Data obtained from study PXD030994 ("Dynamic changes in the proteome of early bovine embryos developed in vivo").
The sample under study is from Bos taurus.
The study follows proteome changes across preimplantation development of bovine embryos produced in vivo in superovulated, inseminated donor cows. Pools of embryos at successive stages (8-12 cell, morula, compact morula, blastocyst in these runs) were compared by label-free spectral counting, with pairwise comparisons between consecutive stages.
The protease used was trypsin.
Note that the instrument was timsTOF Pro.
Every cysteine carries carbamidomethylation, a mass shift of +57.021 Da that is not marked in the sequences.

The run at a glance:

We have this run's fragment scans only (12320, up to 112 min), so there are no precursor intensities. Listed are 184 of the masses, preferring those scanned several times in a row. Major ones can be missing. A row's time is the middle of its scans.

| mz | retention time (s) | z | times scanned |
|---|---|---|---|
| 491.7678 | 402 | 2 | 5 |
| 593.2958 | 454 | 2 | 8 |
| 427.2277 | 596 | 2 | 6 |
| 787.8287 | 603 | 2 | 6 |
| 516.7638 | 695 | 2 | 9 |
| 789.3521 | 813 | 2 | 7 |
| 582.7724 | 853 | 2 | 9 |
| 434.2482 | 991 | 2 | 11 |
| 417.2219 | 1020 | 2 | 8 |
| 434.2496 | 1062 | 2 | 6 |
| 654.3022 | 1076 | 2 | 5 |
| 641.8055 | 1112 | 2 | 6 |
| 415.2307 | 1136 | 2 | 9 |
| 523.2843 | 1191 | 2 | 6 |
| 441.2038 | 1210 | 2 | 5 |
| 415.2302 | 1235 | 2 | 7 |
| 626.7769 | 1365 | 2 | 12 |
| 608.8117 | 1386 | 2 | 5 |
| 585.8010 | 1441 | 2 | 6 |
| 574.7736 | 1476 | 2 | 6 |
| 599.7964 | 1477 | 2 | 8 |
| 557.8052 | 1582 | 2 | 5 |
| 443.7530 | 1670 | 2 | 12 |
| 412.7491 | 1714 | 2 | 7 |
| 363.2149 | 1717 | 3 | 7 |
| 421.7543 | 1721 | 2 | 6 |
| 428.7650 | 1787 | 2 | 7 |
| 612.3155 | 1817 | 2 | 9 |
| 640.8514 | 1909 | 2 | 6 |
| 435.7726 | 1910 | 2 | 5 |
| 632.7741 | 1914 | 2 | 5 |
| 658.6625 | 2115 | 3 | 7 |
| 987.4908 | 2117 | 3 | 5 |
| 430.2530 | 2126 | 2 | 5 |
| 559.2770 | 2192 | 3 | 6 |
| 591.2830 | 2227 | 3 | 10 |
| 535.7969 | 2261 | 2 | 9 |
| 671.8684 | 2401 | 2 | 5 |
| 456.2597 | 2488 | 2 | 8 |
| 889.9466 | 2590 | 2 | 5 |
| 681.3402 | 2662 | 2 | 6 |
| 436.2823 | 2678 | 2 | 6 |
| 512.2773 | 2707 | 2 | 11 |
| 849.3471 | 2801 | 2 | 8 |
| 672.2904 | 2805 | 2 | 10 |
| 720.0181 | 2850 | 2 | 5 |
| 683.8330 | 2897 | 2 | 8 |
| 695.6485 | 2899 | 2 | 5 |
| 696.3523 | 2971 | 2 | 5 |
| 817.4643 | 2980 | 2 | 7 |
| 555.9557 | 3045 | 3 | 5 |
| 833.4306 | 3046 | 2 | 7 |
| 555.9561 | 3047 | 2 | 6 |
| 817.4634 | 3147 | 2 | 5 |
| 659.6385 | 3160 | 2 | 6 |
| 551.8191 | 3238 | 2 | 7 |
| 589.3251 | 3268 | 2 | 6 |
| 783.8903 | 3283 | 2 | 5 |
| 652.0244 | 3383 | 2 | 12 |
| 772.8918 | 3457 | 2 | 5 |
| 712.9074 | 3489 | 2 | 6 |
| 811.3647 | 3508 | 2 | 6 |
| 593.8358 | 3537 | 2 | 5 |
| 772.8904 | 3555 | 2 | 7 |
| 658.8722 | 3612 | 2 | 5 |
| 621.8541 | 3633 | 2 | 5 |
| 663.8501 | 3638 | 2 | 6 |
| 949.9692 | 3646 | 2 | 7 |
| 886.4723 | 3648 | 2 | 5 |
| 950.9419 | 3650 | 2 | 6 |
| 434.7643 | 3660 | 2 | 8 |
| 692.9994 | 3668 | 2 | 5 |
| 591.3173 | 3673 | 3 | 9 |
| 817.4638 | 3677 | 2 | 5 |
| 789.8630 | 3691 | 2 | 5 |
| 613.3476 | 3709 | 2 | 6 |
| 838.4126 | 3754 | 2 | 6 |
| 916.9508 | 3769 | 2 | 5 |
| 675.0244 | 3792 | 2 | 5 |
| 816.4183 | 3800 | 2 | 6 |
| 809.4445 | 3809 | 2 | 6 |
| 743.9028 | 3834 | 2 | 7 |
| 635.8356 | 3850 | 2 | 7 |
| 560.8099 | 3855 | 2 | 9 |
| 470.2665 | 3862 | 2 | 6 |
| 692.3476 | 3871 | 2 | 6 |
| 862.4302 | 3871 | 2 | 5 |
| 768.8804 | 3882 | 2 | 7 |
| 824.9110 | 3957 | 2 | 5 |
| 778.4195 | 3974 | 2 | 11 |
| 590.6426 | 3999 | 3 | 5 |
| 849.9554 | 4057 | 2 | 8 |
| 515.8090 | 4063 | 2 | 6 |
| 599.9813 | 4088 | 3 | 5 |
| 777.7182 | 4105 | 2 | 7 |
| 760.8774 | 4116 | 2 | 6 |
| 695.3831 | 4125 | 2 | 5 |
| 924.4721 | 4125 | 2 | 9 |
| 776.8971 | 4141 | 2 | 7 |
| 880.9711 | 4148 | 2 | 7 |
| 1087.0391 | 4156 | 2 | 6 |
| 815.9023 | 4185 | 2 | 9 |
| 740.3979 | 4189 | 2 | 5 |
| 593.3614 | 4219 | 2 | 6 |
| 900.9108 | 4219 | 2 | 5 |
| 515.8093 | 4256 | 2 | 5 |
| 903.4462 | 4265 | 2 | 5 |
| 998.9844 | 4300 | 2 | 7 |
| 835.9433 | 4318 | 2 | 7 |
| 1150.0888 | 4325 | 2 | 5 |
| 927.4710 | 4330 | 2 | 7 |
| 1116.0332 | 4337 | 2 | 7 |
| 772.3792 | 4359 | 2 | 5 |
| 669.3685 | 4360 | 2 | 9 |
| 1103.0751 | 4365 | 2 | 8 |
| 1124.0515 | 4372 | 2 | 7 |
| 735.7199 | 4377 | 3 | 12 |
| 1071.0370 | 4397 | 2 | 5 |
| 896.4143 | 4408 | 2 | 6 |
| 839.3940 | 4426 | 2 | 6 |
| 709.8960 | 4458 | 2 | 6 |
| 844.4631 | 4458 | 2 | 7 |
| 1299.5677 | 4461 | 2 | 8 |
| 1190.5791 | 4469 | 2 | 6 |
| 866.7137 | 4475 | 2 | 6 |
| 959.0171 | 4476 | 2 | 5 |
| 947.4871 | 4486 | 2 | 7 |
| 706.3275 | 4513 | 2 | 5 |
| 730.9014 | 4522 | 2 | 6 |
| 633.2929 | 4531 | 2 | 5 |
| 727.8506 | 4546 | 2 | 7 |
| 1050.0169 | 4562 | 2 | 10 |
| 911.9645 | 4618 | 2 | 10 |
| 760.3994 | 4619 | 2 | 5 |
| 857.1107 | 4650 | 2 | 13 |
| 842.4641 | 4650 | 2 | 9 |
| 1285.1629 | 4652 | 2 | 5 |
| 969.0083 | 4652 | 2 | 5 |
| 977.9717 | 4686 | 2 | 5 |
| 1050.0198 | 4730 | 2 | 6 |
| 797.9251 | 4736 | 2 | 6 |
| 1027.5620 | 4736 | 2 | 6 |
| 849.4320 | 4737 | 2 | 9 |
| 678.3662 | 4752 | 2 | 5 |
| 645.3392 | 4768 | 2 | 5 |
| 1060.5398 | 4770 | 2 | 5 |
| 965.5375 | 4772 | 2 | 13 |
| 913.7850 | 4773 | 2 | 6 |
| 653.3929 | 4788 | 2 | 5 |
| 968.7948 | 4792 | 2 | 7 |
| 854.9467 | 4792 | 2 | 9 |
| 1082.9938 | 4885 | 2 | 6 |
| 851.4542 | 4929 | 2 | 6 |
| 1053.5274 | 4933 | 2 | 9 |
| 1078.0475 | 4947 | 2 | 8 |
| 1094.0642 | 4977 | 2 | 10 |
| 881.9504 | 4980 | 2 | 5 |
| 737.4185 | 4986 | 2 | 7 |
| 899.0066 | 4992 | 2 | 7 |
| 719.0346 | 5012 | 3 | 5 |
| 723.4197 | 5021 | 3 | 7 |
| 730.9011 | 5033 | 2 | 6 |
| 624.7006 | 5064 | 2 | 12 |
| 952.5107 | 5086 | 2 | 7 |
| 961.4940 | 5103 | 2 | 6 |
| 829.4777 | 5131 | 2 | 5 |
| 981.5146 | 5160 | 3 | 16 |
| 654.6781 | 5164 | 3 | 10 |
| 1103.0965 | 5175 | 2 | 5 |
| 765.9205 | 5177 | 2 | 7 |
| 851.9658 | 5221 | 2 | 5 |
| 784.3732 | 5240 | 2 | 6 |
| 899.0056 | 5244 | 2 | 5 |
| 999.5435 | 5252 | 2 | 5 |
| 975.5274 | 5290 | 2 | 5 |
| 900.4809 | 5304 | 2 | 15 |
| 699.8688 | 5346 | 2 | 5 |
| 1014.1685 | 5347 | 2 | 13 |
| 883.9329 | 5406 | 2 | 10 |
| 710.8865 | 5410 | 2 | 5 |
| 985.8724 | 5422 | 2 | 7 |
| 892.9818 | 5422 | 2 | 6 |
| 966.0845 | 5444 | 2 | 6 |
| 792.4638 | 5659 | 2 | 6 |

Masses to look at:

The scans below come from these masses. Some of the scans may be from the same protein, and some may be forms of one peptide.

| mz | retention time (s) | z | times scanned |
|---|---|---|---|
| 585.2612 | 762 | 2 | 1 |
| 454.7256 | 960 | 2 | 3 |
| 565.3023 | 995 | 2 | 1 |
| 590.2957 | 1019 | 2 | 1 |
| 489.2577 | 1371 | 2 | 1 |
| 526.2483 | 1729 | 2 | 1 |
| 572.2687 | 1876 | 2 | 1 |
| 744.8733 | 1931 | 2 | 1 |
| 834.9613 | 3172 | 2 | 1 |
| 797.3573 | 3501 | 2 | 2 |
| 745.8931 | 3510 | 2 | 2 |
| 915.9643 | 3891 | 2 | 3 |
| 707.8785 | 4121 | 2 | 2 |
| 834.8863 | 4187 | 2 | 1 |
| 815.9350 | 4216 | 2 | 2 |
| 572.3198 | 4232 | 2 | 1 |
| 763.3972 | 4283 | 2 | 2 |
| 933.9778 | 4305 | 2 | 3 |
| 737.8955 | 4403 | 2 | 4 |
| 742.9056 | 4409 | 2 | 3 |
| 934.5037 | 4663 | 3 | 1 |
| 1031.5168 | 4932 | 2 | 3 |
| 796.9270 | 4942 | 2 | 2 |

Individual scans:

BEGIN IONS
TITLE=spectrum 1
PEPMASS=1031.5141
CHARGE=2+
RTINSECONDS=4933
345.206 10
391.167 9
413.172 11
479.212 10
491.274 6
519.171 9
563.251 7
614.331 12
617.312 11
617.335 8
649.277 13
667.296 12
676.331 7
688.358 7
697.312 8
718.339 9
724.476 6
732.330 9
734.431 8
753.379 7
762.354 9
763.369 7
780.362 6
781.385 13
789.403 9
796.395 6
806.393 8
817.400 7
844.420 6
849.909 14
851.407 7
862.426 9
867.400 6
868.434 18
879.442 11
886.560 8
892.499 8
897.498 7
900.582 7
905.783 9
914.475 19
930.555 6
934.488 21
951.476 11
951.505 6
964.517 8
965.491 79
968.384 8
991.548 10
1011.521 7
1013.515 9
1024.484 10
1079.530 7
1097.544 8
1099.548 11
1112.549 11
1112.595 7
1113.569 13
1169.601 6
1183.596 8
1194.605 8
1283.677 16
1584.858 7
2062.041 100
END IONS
Best hit: YSDLTSLVAFPSSSVYPTK, probability 0.90
Source protein: DNA replication licensing factor MCM3 (MCM3, A4FUD9)
Interpreted peaks: 345.206: y3 | 479.212: b4 | 649.277: b6-H2O | 667.296: b6 | 762.354: b7-H2O | 780.362: b7 | 851.407: y8-NH3 | 868.434: y8 | 879.442: b8 | 965.491: y9 | 1079.530: b10-H2O | 1097.544: b10 | 1112.549: y10 | 1183.596: y11 | 1194.605: b11 | 2062.041: precursor

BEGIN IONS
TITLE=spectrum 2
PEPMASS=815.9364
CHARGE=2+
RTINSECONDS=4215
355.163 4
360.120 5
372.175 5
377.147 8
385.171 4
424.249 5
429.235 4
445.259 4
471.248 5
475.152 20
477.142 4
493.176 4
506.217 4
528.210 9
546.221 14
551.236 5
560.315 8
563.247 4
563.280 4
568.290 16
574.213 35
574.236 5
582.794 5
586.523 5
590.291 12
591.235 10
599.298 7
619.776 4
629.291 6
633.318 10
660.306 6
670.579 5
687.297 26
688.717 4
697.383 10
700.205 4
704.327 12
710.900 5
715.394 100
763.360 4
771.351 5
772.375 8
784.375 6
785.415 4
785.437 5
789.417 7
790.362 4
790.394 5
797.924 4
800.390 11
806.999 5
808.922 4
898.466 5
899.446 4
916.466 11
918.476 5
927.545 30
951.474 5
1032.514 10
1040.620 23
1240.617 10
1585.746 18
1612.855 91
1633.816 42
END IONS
Best hit: QM[Oxidation]TDVLLVPATDALK, probability 0.90
Source protein: Nuclear pore complex protein Nup93 (NUP93, A5PJZ5)
Interpreted peaks: 360.120: b3-NH3 | 377.147: b3 | 385.171: internal PATD | 429.235: y4-NH3 | 475.152: b4-NH3 | 563.247: a5 | 574.213: b5-NH3 | 591.235: b5 | 687.297: b6-NH3 | 697.383: y7-H2O | 704.327: b6 | 715.394: y7 | 800.390: b7-NH3 | 898.466: b8-H2O | 899.446: b8-NH3 | 916.466: b8 | 927.545: y9 | 1040.620: y10
Apparently also in the isolation window: ELEVQLEDAVAEASK (2+), giving 372.175: b3 | 599.298: b5 | 790.394: y8 | 1032.514: y10

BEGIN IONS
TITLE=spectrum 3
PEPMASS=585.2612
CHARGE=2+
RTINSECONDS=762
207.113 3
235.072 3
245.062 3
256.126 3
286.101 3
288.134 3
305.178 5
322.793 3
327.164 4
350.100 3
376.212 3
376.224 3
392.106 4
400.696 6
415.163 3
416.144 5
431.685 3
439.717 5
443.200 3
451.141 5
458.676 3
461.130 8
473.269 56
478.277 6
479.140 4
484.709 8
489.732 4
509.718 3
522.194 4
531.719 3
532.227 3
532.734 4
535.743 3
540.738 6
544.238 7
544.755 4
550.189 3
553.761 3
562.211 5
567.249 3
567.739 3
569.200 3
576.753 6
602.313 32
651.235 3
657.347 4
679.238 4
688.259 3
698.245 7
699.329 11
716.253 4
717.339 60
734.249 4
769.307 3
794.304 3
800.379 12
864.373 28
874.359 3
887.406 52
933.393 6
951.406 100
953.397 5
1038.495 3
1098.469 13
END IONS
Best hit: AFSM[Oxidation]DEPASAK, probability 0.99
Source protein: G-protein coupled receptor family C group 5 member C (GPRC5C, Q2YDG0)
Interpreted peaks: 235.072: internal SM[Oxidation] | 256.126: internal PAS | 288.134: b3-H2O | 305.178: y3 | 327.164: internal PASA | 350.100: internal SM[Oxidation]D | 473.269: y5 | 479.140: internal SM[Oxidation]DE | 540.738: y10-H2O(2+) | 550.189: b5-H2O | 576.753: precursor-NH3(2+) | 602.313: y6 | 679.238: b6-H2O | 699.329: y7-H2O | 717.339: y7 | 794.304: b7 | 800.379: y8-CH4SO | 864.373: y8 | 887.406: y9-CH4SO | 933.393: y9-H2O | 951.406: y9 | 1098.469: y10

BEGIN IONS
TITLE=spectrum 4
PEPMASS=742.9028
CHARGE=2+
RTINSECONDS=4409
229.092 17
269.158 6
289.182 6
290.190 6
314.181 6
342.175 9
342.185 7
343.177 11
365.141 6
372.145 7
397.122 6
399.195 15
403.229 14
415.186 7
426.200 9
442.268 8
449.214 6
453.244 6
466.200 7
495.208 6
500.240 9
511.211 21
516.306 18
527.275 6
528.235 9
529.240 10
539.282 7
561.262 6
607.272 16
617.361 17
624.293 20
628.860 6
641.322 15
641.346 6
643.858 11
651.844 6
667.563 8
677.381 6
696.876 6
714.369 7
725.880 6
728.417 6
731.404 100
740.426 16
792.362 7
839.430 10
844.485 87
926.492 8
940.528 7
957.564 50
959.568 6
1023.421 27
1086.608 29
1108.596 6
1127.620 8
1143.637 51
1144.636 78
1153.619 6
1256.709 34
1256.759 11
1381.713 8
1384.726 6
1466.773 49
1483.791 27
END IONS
Best hit: NNLGELINTLNAAK, probability 0.99
Source protein: Triosephosphate isomerase (TPI1, Q5E956)
Interpreted peaks: 229.092: b2 | 289.182: y3 | 314.181: a3 | 342.175: b3 | 399.195: b4 | 403.229: y4 | 500.240: a5 | 511.211: b5-NH3 | 516.306: y5 | 528.235: b5 | 617.361: y6 | 624.293: b6-NH3 | 628.860: y12(2+) | 641.322: b6 | 677.381: y13-NH3(2+) | 714.369: y7-NH3 | 731.404: y7 | 844.485: y8 | 940.528: y9-NH3 | 957.564: y9 | 1086.608: y10 | 1143.637: y11 | 1256.709: y12

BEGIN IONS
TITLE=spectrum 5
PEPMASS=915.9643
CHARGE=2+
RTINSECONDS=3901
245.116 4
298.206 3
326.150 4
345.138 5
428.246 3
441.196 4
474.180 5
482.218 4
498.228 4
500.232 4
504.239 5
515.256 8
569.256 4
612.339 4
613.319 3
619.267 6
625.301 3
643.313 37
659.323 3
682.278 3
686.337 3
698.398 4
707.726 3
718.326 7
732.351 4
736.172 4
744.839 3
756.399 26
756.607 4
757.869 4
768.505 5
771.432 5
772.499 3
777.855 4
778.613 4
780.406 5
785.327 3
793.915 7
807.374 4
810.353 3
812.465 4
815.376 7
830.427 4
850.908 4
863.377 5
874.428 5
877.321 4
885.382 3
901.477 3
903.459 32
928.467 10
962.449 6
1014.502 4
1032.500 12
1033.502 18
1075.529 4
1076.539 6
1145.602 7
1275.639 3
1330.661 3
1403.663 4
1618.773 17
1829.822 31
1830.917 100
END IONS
Best hit: LVSQEEIEFIQRGGPE, probability 0.99
Source protein: Alpha-ketoglutarate dehydrogenase component 4 (KGD4, P82908)
Interpreted peaks: 245.116: y2 | 345.138: internal SQE | 428.246: b4 | 474.180: internal SQEE | 498.228: y5-NH3 | 500.232: internal QEEI | 515.256: y5 | 625.301: y6-H2O | 643.313: y6 | 686.337: b6 | 756.399: y7 | 757.869: y13-NH3(2+) | 793.915: b14(2+) | 850.908: y15-NH3(2+) | 903.459: y8 | 928.467: b8 | 1014.502: y9-H2O | 1032.500: y9 | 1075.529: b9 | 1145.602: y10 | 1403.663: y12 | 1618.773: y14 | 1830.917: precursor

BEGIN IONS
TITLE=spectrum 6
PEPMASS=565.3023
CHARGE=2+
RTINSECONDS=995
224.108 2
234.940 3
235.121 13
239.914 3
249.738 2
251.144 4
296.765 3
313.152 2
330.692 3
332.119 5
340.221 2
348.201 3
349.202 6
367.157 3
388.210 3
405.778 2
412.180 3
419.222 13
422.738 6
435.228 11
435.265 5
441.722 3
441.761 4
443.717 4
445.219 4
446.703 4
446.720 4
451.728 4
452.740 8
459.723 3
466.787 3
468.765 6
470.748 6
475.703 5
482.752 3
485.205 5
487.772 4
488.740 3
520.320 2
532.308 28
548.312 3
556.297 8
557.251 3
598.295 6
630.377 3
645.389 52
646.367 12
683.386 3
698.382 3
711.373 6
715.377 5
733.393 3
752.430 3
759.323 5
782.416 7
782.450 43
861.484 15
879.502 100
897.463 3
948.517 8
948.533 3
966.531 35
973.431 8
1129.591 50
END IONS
Best hit: YSPHLLANSK, probability 0.99
Source protein: Adenosine deaminase (ADA, P56658)
Interpreted peaks: 348.201: internal PHL | 419.222: y4 | 532.308: y5 | 556.297: precursor-H2O(2+) | 598.295: b5 | 645.389: y6 | 646.367: internal PHLLAN | 683.386: a6 | 711.373: b6 | 782.416: b7 | 782.450: y7 | 861.484: y8-H2O | 879.502: y8 | 948.517: y9-H2O | 966.531: y9 | 1129.591: precursor

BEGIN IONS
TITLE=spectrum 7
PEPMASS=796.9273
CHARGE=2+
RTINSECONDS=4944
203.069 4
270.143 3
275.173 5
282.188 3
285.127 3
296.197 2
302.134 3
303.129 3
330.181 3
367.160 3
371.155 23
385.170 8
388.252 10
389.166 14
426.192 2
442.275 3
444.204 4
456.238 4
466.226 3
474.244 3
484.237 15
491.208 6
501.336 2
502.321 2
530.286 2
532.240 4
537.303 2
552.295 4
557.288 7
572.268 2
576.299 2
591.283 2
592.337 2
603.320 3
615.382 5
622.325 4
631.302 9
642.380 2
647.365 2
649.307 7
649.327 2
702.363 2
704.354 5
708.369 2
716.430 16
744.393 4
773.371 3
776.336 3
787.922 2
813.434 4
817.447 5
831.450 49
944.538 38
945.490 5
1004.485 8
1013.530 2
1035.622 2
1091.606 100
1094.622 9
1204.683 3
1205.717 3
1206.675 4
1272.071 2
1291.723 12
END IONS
Best hit: SDVSIFLDTNILQK, probability 0.99
Source protein: NLR family pyrin domain containing 14 (NLRP14, A0A3Q1LRH3)
Interpreted peaks: 203.069: b2 | 275.173: y2 | 302.134: b3 | 371.155: b4-H2O | 388.252: y3 | 389.166: b4 | 444.204: internal LDTN | 484.237: b5-H2O | 501.336: y4 | 537.303: y9-H2O(2+) | 615.382: y5 | 631.302: b6-H2O | 649.327: b6 | 716.430: y6 | 744.393: b7-H2O | 787.922: precursor-H2O(2+) | 813.434: y7-H2O | 831.450: y7 | 944.538: y8 | 1091.606: y9 | 1204.683: y10 | 1291.723: y11

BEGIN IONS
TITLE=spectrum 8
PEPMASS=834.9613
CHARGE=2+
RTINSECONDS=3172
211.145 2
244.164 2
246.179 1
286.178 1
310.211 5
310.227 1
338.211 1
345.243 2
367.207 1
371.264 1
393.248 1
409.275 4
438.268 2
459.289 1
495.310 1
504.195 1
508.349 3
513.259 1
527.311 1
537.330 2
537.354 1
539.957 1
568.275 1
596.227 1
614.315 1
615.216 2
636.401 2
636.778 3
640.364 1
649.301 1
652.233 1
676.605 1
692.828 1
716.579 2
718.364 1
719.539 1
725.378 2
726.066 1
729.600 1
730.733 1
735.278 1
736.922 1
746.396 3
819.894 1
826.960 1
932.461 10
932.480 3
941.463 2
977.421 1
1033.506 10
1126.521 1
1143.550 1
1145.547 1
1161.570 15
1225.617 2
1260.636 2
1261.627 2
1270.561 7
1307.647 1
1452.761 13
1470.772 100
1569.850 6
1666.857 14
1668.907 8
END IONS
Best hit: VVPLVQTGETDANVVK, probability 0.99
Source protein: Corrinoid adenosyltransferase MMAB (MMAB, Q58D49)
Interpreted peaks: 246.179: y2 | 310.211: internal VPL | 345.243: y3 | 409.275: b4 | 438.268: internal PLVQ | 459.289: y4 | 508.349: b5 | 636.401: b6 | 746.396: y7 | 932.461: y9 | 1033.506: y10 | 1143.550: y11-H2O | 1161.570: y11 | 1260.636: y12 | 1307.647: b13-NH3 | 1452.761: y14-H2O | 1470.772: y14 | 1569.850: y15 | 1668.907: precursor

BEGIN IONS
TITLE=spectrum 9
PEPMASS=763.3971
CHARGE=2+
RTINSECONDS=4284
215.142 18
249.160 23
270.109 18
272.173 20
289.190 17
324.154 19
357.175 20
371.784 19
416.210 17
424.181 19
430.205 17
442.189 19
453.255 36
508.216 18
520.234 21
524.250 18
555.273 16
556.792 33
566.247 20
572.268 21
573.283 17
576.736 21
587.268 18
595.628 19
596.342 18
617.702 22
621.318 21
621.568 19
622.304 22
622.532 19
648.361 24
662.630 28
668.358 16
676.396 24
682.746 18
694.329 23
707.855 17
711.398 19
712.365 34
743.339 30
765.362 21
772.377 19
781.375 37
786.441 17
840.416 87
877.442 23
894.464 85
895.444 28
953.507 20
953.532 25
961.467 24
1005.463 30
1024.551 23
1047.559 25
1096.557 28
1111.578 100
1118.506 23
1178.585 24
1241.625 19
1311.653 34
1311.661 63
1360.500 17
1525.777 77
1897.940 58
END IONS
Best hit: TLAESALQM[Oxidation]LYAAK, probability 0.99
Source protein: Talin 2 (TLN2, F1MQI1)
Interpreted peaks: 215.142: b2 | 289.190: y3 | 555.273: b6-H2O | 573.283: b6 | 668.358: b7-H2O | 712.365: y6 | 840.416: y7 | 953.507: y8 | 961.467: b9 | 1024.551: y9 | 1111.578: y10 | 1311.661: y12

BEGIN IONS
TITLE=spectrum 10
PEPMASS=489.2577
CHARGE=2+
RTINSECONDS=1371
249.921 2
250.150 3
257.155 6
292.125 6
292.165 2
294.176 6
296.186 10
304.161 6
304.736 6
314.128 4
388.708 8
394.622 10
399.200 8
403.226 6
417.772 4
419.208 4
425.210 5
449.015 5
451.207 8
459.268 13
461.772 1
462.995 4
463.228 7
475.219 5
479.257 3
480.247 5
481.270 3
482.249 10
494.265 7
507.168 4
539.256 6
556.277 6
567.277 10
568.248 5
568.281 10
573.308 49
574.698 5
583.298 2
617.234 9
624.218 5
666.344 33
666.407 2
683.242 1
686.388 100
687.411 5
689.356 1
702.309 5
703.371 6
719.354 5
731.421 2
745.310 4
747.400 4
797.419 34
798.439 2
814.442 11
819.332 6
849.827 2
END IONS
Best hit: YQLNGNIR, probability 0.99
Source protein: Ig-like domain-containing protein (LOC100298064, A0AAA9TMJ7)
Interpreted peaks: 292.125: b2 | 459.268: y4 | 480.247: precursor-H2O(2+) | 556.277: y5-NH3 | 573.308: y5 | 686.388: y6 | 797.419: y7-NH3 | 814.442: y7

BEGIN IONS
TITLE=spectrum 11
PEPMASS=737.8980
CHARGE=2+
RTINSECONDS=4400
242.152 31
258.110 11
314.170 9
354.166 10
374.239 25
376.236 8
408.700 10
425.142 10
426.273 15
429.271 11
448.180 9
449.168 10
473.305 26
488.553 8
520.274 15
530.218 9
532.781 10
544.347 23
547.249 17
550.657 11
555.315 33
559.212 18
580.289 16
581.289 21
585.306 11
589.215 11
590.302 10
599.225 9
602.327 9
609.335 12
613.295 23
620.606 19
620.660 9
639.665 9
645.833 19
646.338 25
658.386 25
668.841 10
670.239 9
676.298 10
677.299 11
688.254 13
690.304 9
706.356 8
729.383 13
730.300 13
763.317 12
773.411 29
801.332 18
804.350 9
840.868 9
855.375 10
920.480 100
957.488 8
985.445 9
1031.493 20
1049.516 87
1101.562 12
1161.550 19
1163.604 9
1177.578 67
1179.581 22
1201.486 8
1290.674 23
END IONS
Best hit: ALLQEFDNAVLNK, probability 0.99
Source protein: Kinesin-like protein (KIF23, A5D7N6)
Interpreted peaks: 374.239: y3 | 426.273: b4 | 448.180: internal FDNA | 473.305: y4 | 544.347: y5 | 555.315: b5 | 580.289: y10-H2O(2+) | 645.833: y11(2+) | 646.338: y11(2+) M+1 | 658.386: y6 | 729.383: precursor-NH3(2+) | 773.411: y7 | 920.480: y8 | 985.445: b9-NH3 | 1049.516: y9 | 1101.562: b10 | 1177.578: y10 | 1290.674: y11

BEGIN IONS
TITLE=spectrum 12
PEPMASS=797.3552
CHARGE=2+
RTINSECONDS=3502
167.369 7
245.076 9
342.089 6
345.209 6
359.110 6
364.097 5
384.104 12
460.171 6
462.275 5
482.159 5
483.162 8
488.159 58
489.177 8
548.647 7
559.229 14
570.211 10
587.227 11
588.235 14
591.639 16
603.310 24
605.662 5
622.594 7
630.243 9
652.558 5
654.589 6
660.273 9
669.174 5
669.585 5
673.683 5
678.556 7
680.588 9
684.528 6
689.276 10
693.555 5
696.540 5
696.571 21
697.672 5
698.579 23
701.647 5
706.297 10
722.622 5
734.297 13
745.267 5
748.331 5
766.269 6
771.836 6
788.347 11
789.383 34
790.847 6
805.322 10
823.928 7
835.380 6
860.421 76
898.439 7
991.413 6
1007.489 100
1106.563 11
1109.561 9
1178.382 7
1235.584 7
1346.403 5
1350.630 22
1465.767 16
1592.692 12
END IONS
Best hit: NEDEVFAWNNEVK, probability 0.99
Source protein: Alpha-aminoadipic semialdehyde dehydrogenase (ALDH7A1, Q2KJC9)
Interpreted peaks: 245.076: internal ED | 342.089: b3-NH3 | 488.159: b4 | 559.229: a5 | 570.211: b5-NH3 | 587.227: b5 | 603.310: y5 | 706.297: a6 | 734.297: b6 | 788.347: precursor-H2O(2+) | 789.383: y6 | 805.322: b7 | 860.421: y7 | 991.413: b8 | 1007.489: y8 | 1106.563: y9 | 1235.584: y10 | 1350.630: y11

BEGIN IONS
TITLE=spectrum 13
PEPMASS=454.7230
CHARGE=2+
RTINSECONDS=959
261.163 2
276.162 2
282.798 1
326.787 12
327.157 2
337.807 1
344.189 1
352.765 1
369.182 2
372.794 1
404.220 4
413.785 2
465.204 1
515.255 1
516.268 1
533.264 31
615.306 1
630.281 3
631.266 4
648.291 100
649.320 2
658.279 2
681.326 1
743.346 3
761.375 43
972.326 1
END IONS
Best hit: not identified

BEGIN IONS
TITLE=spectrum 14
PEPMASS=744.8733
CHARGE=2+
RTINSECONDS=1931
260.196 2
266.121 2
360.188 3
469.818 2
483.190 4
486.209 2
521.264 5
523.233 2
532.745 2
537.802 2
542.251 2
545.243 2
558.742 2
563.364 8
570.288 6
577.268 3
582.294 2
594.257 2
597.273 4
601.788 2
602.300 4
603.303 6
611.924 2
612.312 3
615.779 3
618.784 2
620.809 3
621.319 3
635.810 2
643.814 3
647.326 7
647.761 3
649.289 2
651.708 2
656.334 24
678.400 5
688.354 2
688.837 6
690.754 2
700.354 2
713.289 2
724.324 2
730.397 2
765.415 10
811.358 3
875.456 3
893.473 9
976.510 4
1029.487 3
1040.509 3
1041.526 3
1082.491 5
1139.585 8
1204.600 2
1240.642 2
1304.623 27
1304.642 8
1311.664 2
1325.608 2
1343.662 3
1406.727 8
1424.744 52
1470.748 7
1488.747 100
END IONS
Best hit: IATYM[Oxidation]QSDRFLK, probability 0.99
Source protein: Glutathione S-transferase (GSTM3, Q2KIV8)
Interpreted peaks: 260.196: y2 | 483.190: internal ATYM[Oxidation] | 532.745: b9-H2O(2+) | 563.364: y4 | 570.288: y9-CH4SO(2+) | 602.300: y9(2+) | 643.814: y10-H2O(2+) | 678.400: y5 | 724.324: b6 | 765.415: y6 | 811.358: b7 | 875.456: y7-H2O | 893.473: y7 | 976.510: y8-CH4SO | 1040.509: y8 | 1082.491: b9 | 1139.585: y9-CH4SO | 1304.623: y10 | 1311.664: y11-CH4SO | 1325.608: b11-NH3 | 1488.747: precursor

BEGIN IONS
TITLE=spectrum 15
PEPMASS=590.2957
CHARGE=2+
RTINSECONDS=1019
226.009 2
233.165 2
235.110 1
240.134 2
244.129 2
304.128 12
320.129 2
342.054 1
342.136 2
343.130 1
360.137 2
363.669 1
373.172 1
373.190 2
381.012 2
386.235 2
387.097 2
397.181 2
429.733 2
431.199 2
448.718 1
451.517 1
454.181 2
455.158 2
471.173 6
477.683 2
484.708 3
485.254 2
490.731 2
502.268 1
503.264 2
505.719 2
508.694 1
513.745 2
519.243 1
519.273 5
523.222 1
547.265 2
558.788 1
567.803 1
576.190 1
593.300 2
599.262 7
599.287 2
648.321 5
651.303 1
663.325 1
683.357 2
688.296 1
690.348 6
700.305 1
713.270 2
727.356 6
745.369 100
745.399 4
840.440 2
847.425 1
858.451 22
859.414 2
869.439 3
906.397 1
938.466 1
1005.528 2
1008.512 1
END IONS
Best hit: SSFLPEDEKK, probability 0.99
Source protein: Adenosine deaminase (ADA, P56658)
Interpreted peaks: 304.128: b3-H2O | 373.172: internal DEK | 373.190: y6(2+) | 386.235: y3-H2O | 429.733: y7(2+) | 471.173: internal PEDE | 503.264: y8(2+) | 519.273: y4 | 599.262: internal PEDEK | 648.321: y5 | 727.356: y6-H2O | 745.369: y6 | 840.440: y7-H2O | 858.451: y7 | 1005.528: y8

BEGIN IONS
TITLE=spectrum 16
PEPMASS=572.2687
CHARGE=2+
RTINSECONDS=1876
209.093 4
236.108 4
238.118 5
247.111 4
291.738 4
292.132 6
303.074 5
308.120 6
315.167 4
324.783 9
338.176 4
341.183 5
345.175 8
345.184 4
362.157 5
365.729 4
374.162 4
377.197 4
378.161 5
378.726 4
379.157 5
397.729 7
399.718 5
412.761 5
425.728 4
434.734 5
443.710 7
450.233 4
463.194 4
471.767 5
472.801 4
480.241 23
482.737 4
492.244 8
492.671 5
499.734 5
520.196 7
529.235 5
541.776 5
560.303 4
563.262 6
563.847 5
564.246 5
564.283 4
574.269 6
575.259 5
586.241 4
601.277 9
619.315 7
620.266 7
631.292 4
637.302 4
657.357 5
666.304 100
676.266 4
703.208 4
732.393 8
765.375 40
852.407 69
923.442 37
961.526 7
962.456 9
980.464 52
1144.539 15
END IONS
Best hit: YGASVGEFADK, probability 0.99
Source protein: ATP synthase peripheral stalk subunit b, mitochondrial (ATP5PB, P13619)
Interpreted peaks: 292.132: b3 | 315.167: y3-H2O | 379.157: b4 | 480.241: y4 | 563.262: precursor-H2O(2+) | 666.304: y6 | 765.375: y7 | 852.407: y8 | 923.442: y9 | 962.456: y10-H2O | 980.464: y10

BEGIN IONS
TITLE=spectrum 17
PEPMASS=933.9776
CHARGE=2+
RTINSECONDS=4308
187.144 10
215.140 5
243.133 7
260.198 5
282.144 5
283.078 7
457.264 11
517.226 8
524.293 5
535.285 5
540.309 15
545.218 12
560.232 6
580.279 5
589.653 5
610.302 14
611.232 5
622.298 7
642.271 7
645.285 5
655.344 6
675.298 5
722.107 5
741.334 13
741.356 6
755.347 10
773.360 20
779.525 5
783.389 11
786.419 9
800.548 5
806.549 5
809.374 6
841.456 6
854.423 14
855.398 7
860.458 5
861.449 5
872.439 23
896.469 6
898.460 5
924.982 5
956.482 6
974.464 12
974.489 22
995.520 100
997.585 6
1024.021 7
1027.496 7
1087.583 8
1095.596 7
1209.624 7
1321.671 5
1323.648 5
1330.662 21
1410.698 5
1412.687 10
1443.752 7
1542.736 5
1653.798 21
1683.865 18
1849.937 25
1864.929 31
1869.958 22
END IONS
Best hit: TILESNDVPGM[Oxidation]LAYSLK, probability 0.99
Source protein: 26S proteasome non-ATPase regulatory subunit 1 (PSMD1, A0AAA9TQK0)
Interpreted peaks: 187.144: a2 | 215.140: b2 | 260.198: y2 | 457.264: b4 | 755.347: b7-H2O | 773.360: b7 | 841.456: y7 | 854.423: b8-H2O | 855.398: b8-NH3 | 872.439: b8 | 898.460: y8 | 924.982: precursor-H2O(2+) | 995.520: y9 | 1209.624: y11 | 1323.648: y12 | 1410.698: y13

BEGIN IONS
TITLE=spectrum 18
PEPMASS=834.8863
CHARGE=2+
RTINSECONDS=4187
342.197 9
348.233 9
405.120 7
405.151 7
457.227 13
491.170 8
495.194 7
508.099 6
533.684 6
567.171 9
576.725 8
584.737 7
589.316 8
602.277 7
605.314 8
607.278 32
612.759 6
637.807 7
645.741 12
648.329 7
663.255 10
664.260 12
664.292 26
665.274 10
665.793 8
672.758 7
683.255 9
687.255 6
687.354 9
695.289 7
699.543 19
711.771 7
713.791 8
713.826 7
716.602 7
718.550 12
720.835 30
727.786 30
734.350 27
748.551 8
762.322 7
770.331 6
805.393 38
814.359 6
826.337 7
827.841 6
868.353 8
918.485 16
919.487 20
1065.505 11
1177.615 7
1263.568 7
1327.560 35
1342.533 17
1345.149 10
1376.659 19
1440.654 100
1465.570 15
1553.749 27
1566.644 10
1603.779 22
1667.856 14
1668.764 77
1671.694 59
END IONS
Best hit: DLLDM[Oxidation]M[Oxidation]IAEEESLK, probability 0.99
Source protein: Protein regulator of cytokinesis 1 (PRC1, A0AAA9TTC5)
Interpreted peaks: 342.197: b3 | 457.227: b4 | 605.314: y5 | 664.292: y11(2+) | 720.835: y12(2+) | 734.350: y6 | 805.393: y7 | 918.485: y8 | 1065.505: y9 | 1263.568: y11-CH4SO | 1327.560: y11 | 1376.659: y12-CH4SO | 1440.654: y12 | 1553.749: y13 | 1668.764: precursor

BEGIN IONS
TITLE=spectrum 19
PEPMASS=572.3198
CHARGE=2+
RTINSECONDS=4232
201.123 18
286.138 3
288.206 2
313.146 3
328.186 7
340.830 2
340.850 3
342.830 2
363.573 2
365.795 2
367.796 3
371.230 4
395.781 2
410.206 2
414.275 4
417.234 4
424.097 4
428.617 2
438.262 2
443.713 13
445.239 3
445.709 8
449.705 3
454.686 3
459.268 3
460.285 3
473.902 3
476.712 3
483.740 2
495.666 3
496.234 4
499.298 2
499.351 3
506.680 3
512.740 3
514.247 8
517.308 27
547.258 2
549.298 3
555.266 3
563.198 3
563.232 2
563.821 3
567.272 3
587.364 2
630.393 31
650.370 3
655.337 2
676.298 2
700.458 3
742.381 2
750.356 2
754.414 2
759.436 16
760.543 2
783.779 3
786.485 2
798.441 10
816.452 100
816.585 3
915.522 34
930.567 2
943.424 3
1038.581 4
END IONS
Best hit: DLVGELGTAIR, probability 0.99
Source protein: Tissue alpha-L-fucosidase (FUCA1, Q2KIM0)
Interpreted peaks: 201.123: a2 | 286.138: internal VGE | 288.206: y2 | 328.186: b3 | 460.285: y4 | 496.234: b5-H2O | 499.298: y5-H2O | 514.247: b5 | 517.308: y5 | 630.393: y6 | 759.436: y7 | 798.441: y8-H2O | 816.452: y8 | 915.522: y9

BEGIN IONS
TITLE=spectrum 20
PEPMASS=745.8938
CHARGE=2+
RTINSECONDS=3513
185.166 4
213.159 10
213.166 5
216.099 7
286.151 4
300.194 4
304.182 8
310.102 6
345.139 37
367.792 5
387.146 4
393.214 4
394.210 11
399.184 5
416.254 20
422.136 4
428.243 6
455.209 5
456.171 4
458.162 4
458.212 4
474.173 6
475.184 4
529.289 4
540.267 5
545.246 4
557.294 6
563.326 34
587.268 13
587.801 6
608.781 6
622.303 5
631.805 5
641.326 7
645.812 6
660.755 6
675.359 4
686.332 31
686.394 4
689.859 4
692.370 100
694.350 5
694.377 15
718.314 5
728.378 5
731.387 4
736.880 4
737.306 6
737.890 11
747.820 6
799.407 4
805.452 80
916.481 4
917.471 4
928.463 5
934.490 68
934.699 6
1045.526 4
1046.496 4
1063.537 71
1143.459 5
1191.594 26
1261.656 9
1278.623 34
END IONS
Against scan 5, this peptide measures about 340.14 Da lighter. Recurring here: that scan's b4, b6 and b8. Moved by the same mass: that scan's y7 to 416.254 (y3 here), y8 to 563.326 (y4 here), y9 to 692.370 (y5 here), y10 to 805.452 (y6 here), y12 to 1063.537 (y8 here).
Best hit: LVSQEEIEFIQR, probability 0.99
Source protein: Alpha-ketoglutarate dehydrogenase component 4 (KGD4, P82908)
Interpreted peaks: 185.166: a2 | 213.159: b2 | 216.099: internal SQ | 286.151: y2-NH3 | 300.194: b3 | 345.139: internal SQE | 387.146: internal QEE | 416.254: y3 | 428.243: b4 | 540.267: b5-NH3 | 557.294: b5 | 563.326: y4 | 686.332: b6 | 692.370: y5 | 736.880: precursor-H2O(2+) | 799.407: b7 | 805.452: y6 | 916.481: y7-H2O | 917.471: y7-NH3 | 928.463: b8 | 934.490: y7 | 1045.526: y8-H2O | 1063.537: y8 | 1191.594: y9 | 1278.623: y10

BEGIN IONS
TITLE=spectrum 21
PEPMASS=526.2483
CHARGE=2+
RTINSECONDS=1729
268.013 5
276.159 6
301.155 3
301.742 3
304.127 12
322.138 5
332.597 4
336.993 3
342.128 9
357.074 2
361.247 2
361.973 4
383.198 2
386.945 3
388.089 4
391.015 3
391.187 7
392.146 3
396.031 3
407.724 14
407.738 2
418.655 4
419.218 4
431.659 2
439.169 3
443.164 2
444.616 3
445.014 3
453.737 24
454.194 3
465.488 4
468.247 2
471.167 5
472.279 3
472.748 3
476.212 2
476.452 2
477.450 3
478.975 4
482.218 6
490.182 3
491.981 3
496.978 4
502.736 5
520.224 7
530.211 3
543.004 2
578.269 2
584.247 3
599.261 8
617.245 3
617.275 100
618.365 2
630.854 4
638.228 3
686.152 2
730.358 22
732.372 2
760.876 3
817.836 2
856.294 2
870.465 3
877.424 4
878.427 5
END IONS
Against scan 15, the neutral mass is about 128.09 Da lighter. Shifted by that mass: scan 15's y5 to 520.224 (y4 here), y6 to 617.275 (y5 here), y7 to 730.358 (y6 here), y8 to 877.424 (y7 here).
Best hit: SSFLPEDEK, probability 0.99
Source protein: Adenosine deaminase (ADA, P56658)
Interpreted peaks: 304.127: b3-H2O | 322.138: b3 | 342.128: internal PED | 471.167: internal PEDE | 520.224: y4 | 599.261: y5-H2O | 617.275: y5 | 730.358: y6 | 877.424: y7

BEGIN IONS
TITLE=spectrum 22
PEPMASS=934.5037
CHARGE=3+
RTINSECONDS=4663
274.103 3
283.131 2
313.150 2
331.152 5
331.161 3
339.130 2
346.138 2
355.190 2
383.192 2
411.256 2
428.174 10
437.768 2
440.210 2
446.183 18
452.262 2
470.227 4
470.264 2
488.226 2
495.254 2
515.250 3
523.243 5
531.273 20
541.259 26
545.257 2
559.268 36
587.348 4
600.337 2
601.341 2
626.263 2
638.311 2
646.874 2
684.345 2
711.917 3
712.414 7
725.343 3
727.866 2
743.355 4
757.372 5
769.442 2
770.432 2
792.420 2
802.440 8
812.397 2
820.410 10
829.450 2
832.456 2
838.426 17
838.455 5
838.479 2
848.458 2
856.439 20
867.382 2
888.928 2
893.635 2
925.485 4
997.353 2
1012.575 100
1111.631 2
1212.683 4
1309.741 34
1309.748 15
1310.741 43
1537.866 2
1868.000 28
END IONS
Best hit: not identified
Seems to contain ions of: TASADLPTVPLGSAVEAIR (2+), giving 331.161: b4 | 559.268: b6 | 587.348: y5 | 757.372: b8 | 802.440: y8 | 856.439: b9 | 1012.575: y10 | 1309.748: y13 | 1537.866: y15

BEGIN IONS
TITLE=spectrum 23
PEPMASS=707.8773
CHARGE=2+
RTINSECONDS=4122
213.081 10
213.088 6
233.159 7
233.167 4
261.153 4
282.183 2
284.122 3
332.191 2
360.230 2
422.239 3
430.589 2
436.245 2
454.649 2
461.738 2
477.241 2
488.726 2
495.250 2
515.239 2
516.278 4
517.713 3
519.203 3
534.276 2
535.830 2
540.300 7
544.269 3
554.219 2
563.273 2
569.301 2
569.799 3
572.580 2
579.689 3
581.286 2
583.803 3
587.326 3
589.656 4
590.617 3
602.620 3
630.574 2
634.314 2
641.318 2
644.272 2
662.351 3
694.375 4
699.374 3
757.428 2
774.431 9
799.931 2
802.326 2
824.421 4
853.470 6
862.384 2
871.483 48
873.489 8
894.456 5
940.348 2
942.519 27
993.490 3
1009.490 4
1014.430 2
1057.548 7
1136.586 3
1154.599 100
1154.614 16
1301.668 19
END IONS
Best hit: LFPDAPLSLEANK, probability 0.99
Source protein: Interleukin enhancer binding factor 3 (ILF3, F1MMA0)
Interpreted peaks: 213.088: internal PD | 233.167: a2 | 261.153: y2 | 284.122: internal PDA | 332.191: y3 | 436.245: y8(2+) | 516.278: a5 | 540.300: internal PLSLE | 544.269: b5 | 581.286: internal PDAPLS | 641.318: b6 | 774.431: y7 | 853.470: y8-H2O | 871.483: y8 | 942.519: y9 | 1057.548: y10 | 1136.586: b11-H2O | 1154.599: y11 | 1301.668: y12

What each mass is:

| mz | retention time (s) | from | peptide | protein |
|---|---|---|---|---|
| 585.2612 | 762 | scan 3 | AFSM[Oxidation]DEPASAK | GPRC5C |
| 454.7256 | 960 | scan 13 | unlabelled | - |
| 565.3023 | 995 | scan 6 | YSPHLLANSK | ADA |
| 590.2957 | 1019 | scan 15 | SSFLPEDEKK | ADA |
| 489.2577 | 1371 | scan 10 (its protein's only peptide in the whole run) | YQLNGNIR | Ig-like domain-containing protein (A0AAA9TMJ7) (rests on one peptide) |
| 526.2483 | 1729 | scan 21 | SSFLPEDEK | ADA |
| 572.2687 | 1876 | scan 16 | YGASVGEFADK | ATP5PB |
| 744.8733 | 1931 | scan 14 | IATYM[Oxidation]QSDRFLK | GSTM3 |
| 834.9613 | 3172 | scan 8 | VVPLVQTGETDANVVK | MMAB |
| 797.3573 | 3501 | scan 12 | NEDEVFAWNNEVK | ALDH7A1 |
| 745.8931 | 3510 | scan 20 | LVSQEEIEFIQR | KGD4 |
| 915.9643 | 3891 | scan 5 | LVSQEEIEFIQRGGPE | KGD4 |
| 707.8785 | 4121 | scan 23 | LFPDAPLSLEANK | ILF3 |
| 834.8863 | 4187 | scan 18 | DLLDM[Oxidation]M[Oxidation]IAEEESLK | PRC1 |
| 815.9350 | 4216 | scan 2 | QM[Oxidation]TDVLLVPATDALK | NUP93 |
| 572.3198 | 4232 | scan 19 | DLVGELGTAIR | FUCA1 |
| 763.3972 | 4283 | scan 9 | TLAESALQM[Oxidation]LYAAK | TLN2 |
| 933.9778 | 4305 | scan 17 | TILESNDVPGM[Oxidation]LAYSLK | PSMD1 |
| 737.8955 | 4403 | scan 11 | ALLQEFDNAVLNK | KIF23 |
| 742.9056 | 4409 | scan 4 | NNLGELINTLNAAK | TPI1 |
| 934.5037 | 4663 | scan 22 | unlabelled | - |
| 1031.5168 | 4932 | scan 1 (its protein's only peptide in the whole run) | YSDLTSLVAFPSSSVYPTK | MCM3 (rests on one peptide) |
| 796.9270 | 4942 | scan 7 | SDVSIFLDTNILQK | NLRP14 |

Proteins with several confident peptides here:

- Scans 5 and 20: 2 peptides of Alpha-ketoglutarate dehydrogenase component 4 (KGD4, P82908). These scans cover residues 88-103 of its 103 residues.
- Scans 6, 15 and 21: 3 peptides of Adenosine deaminase (ADA, P56658). These scans cover residues 102-111 and 332-341 of its 363 residues.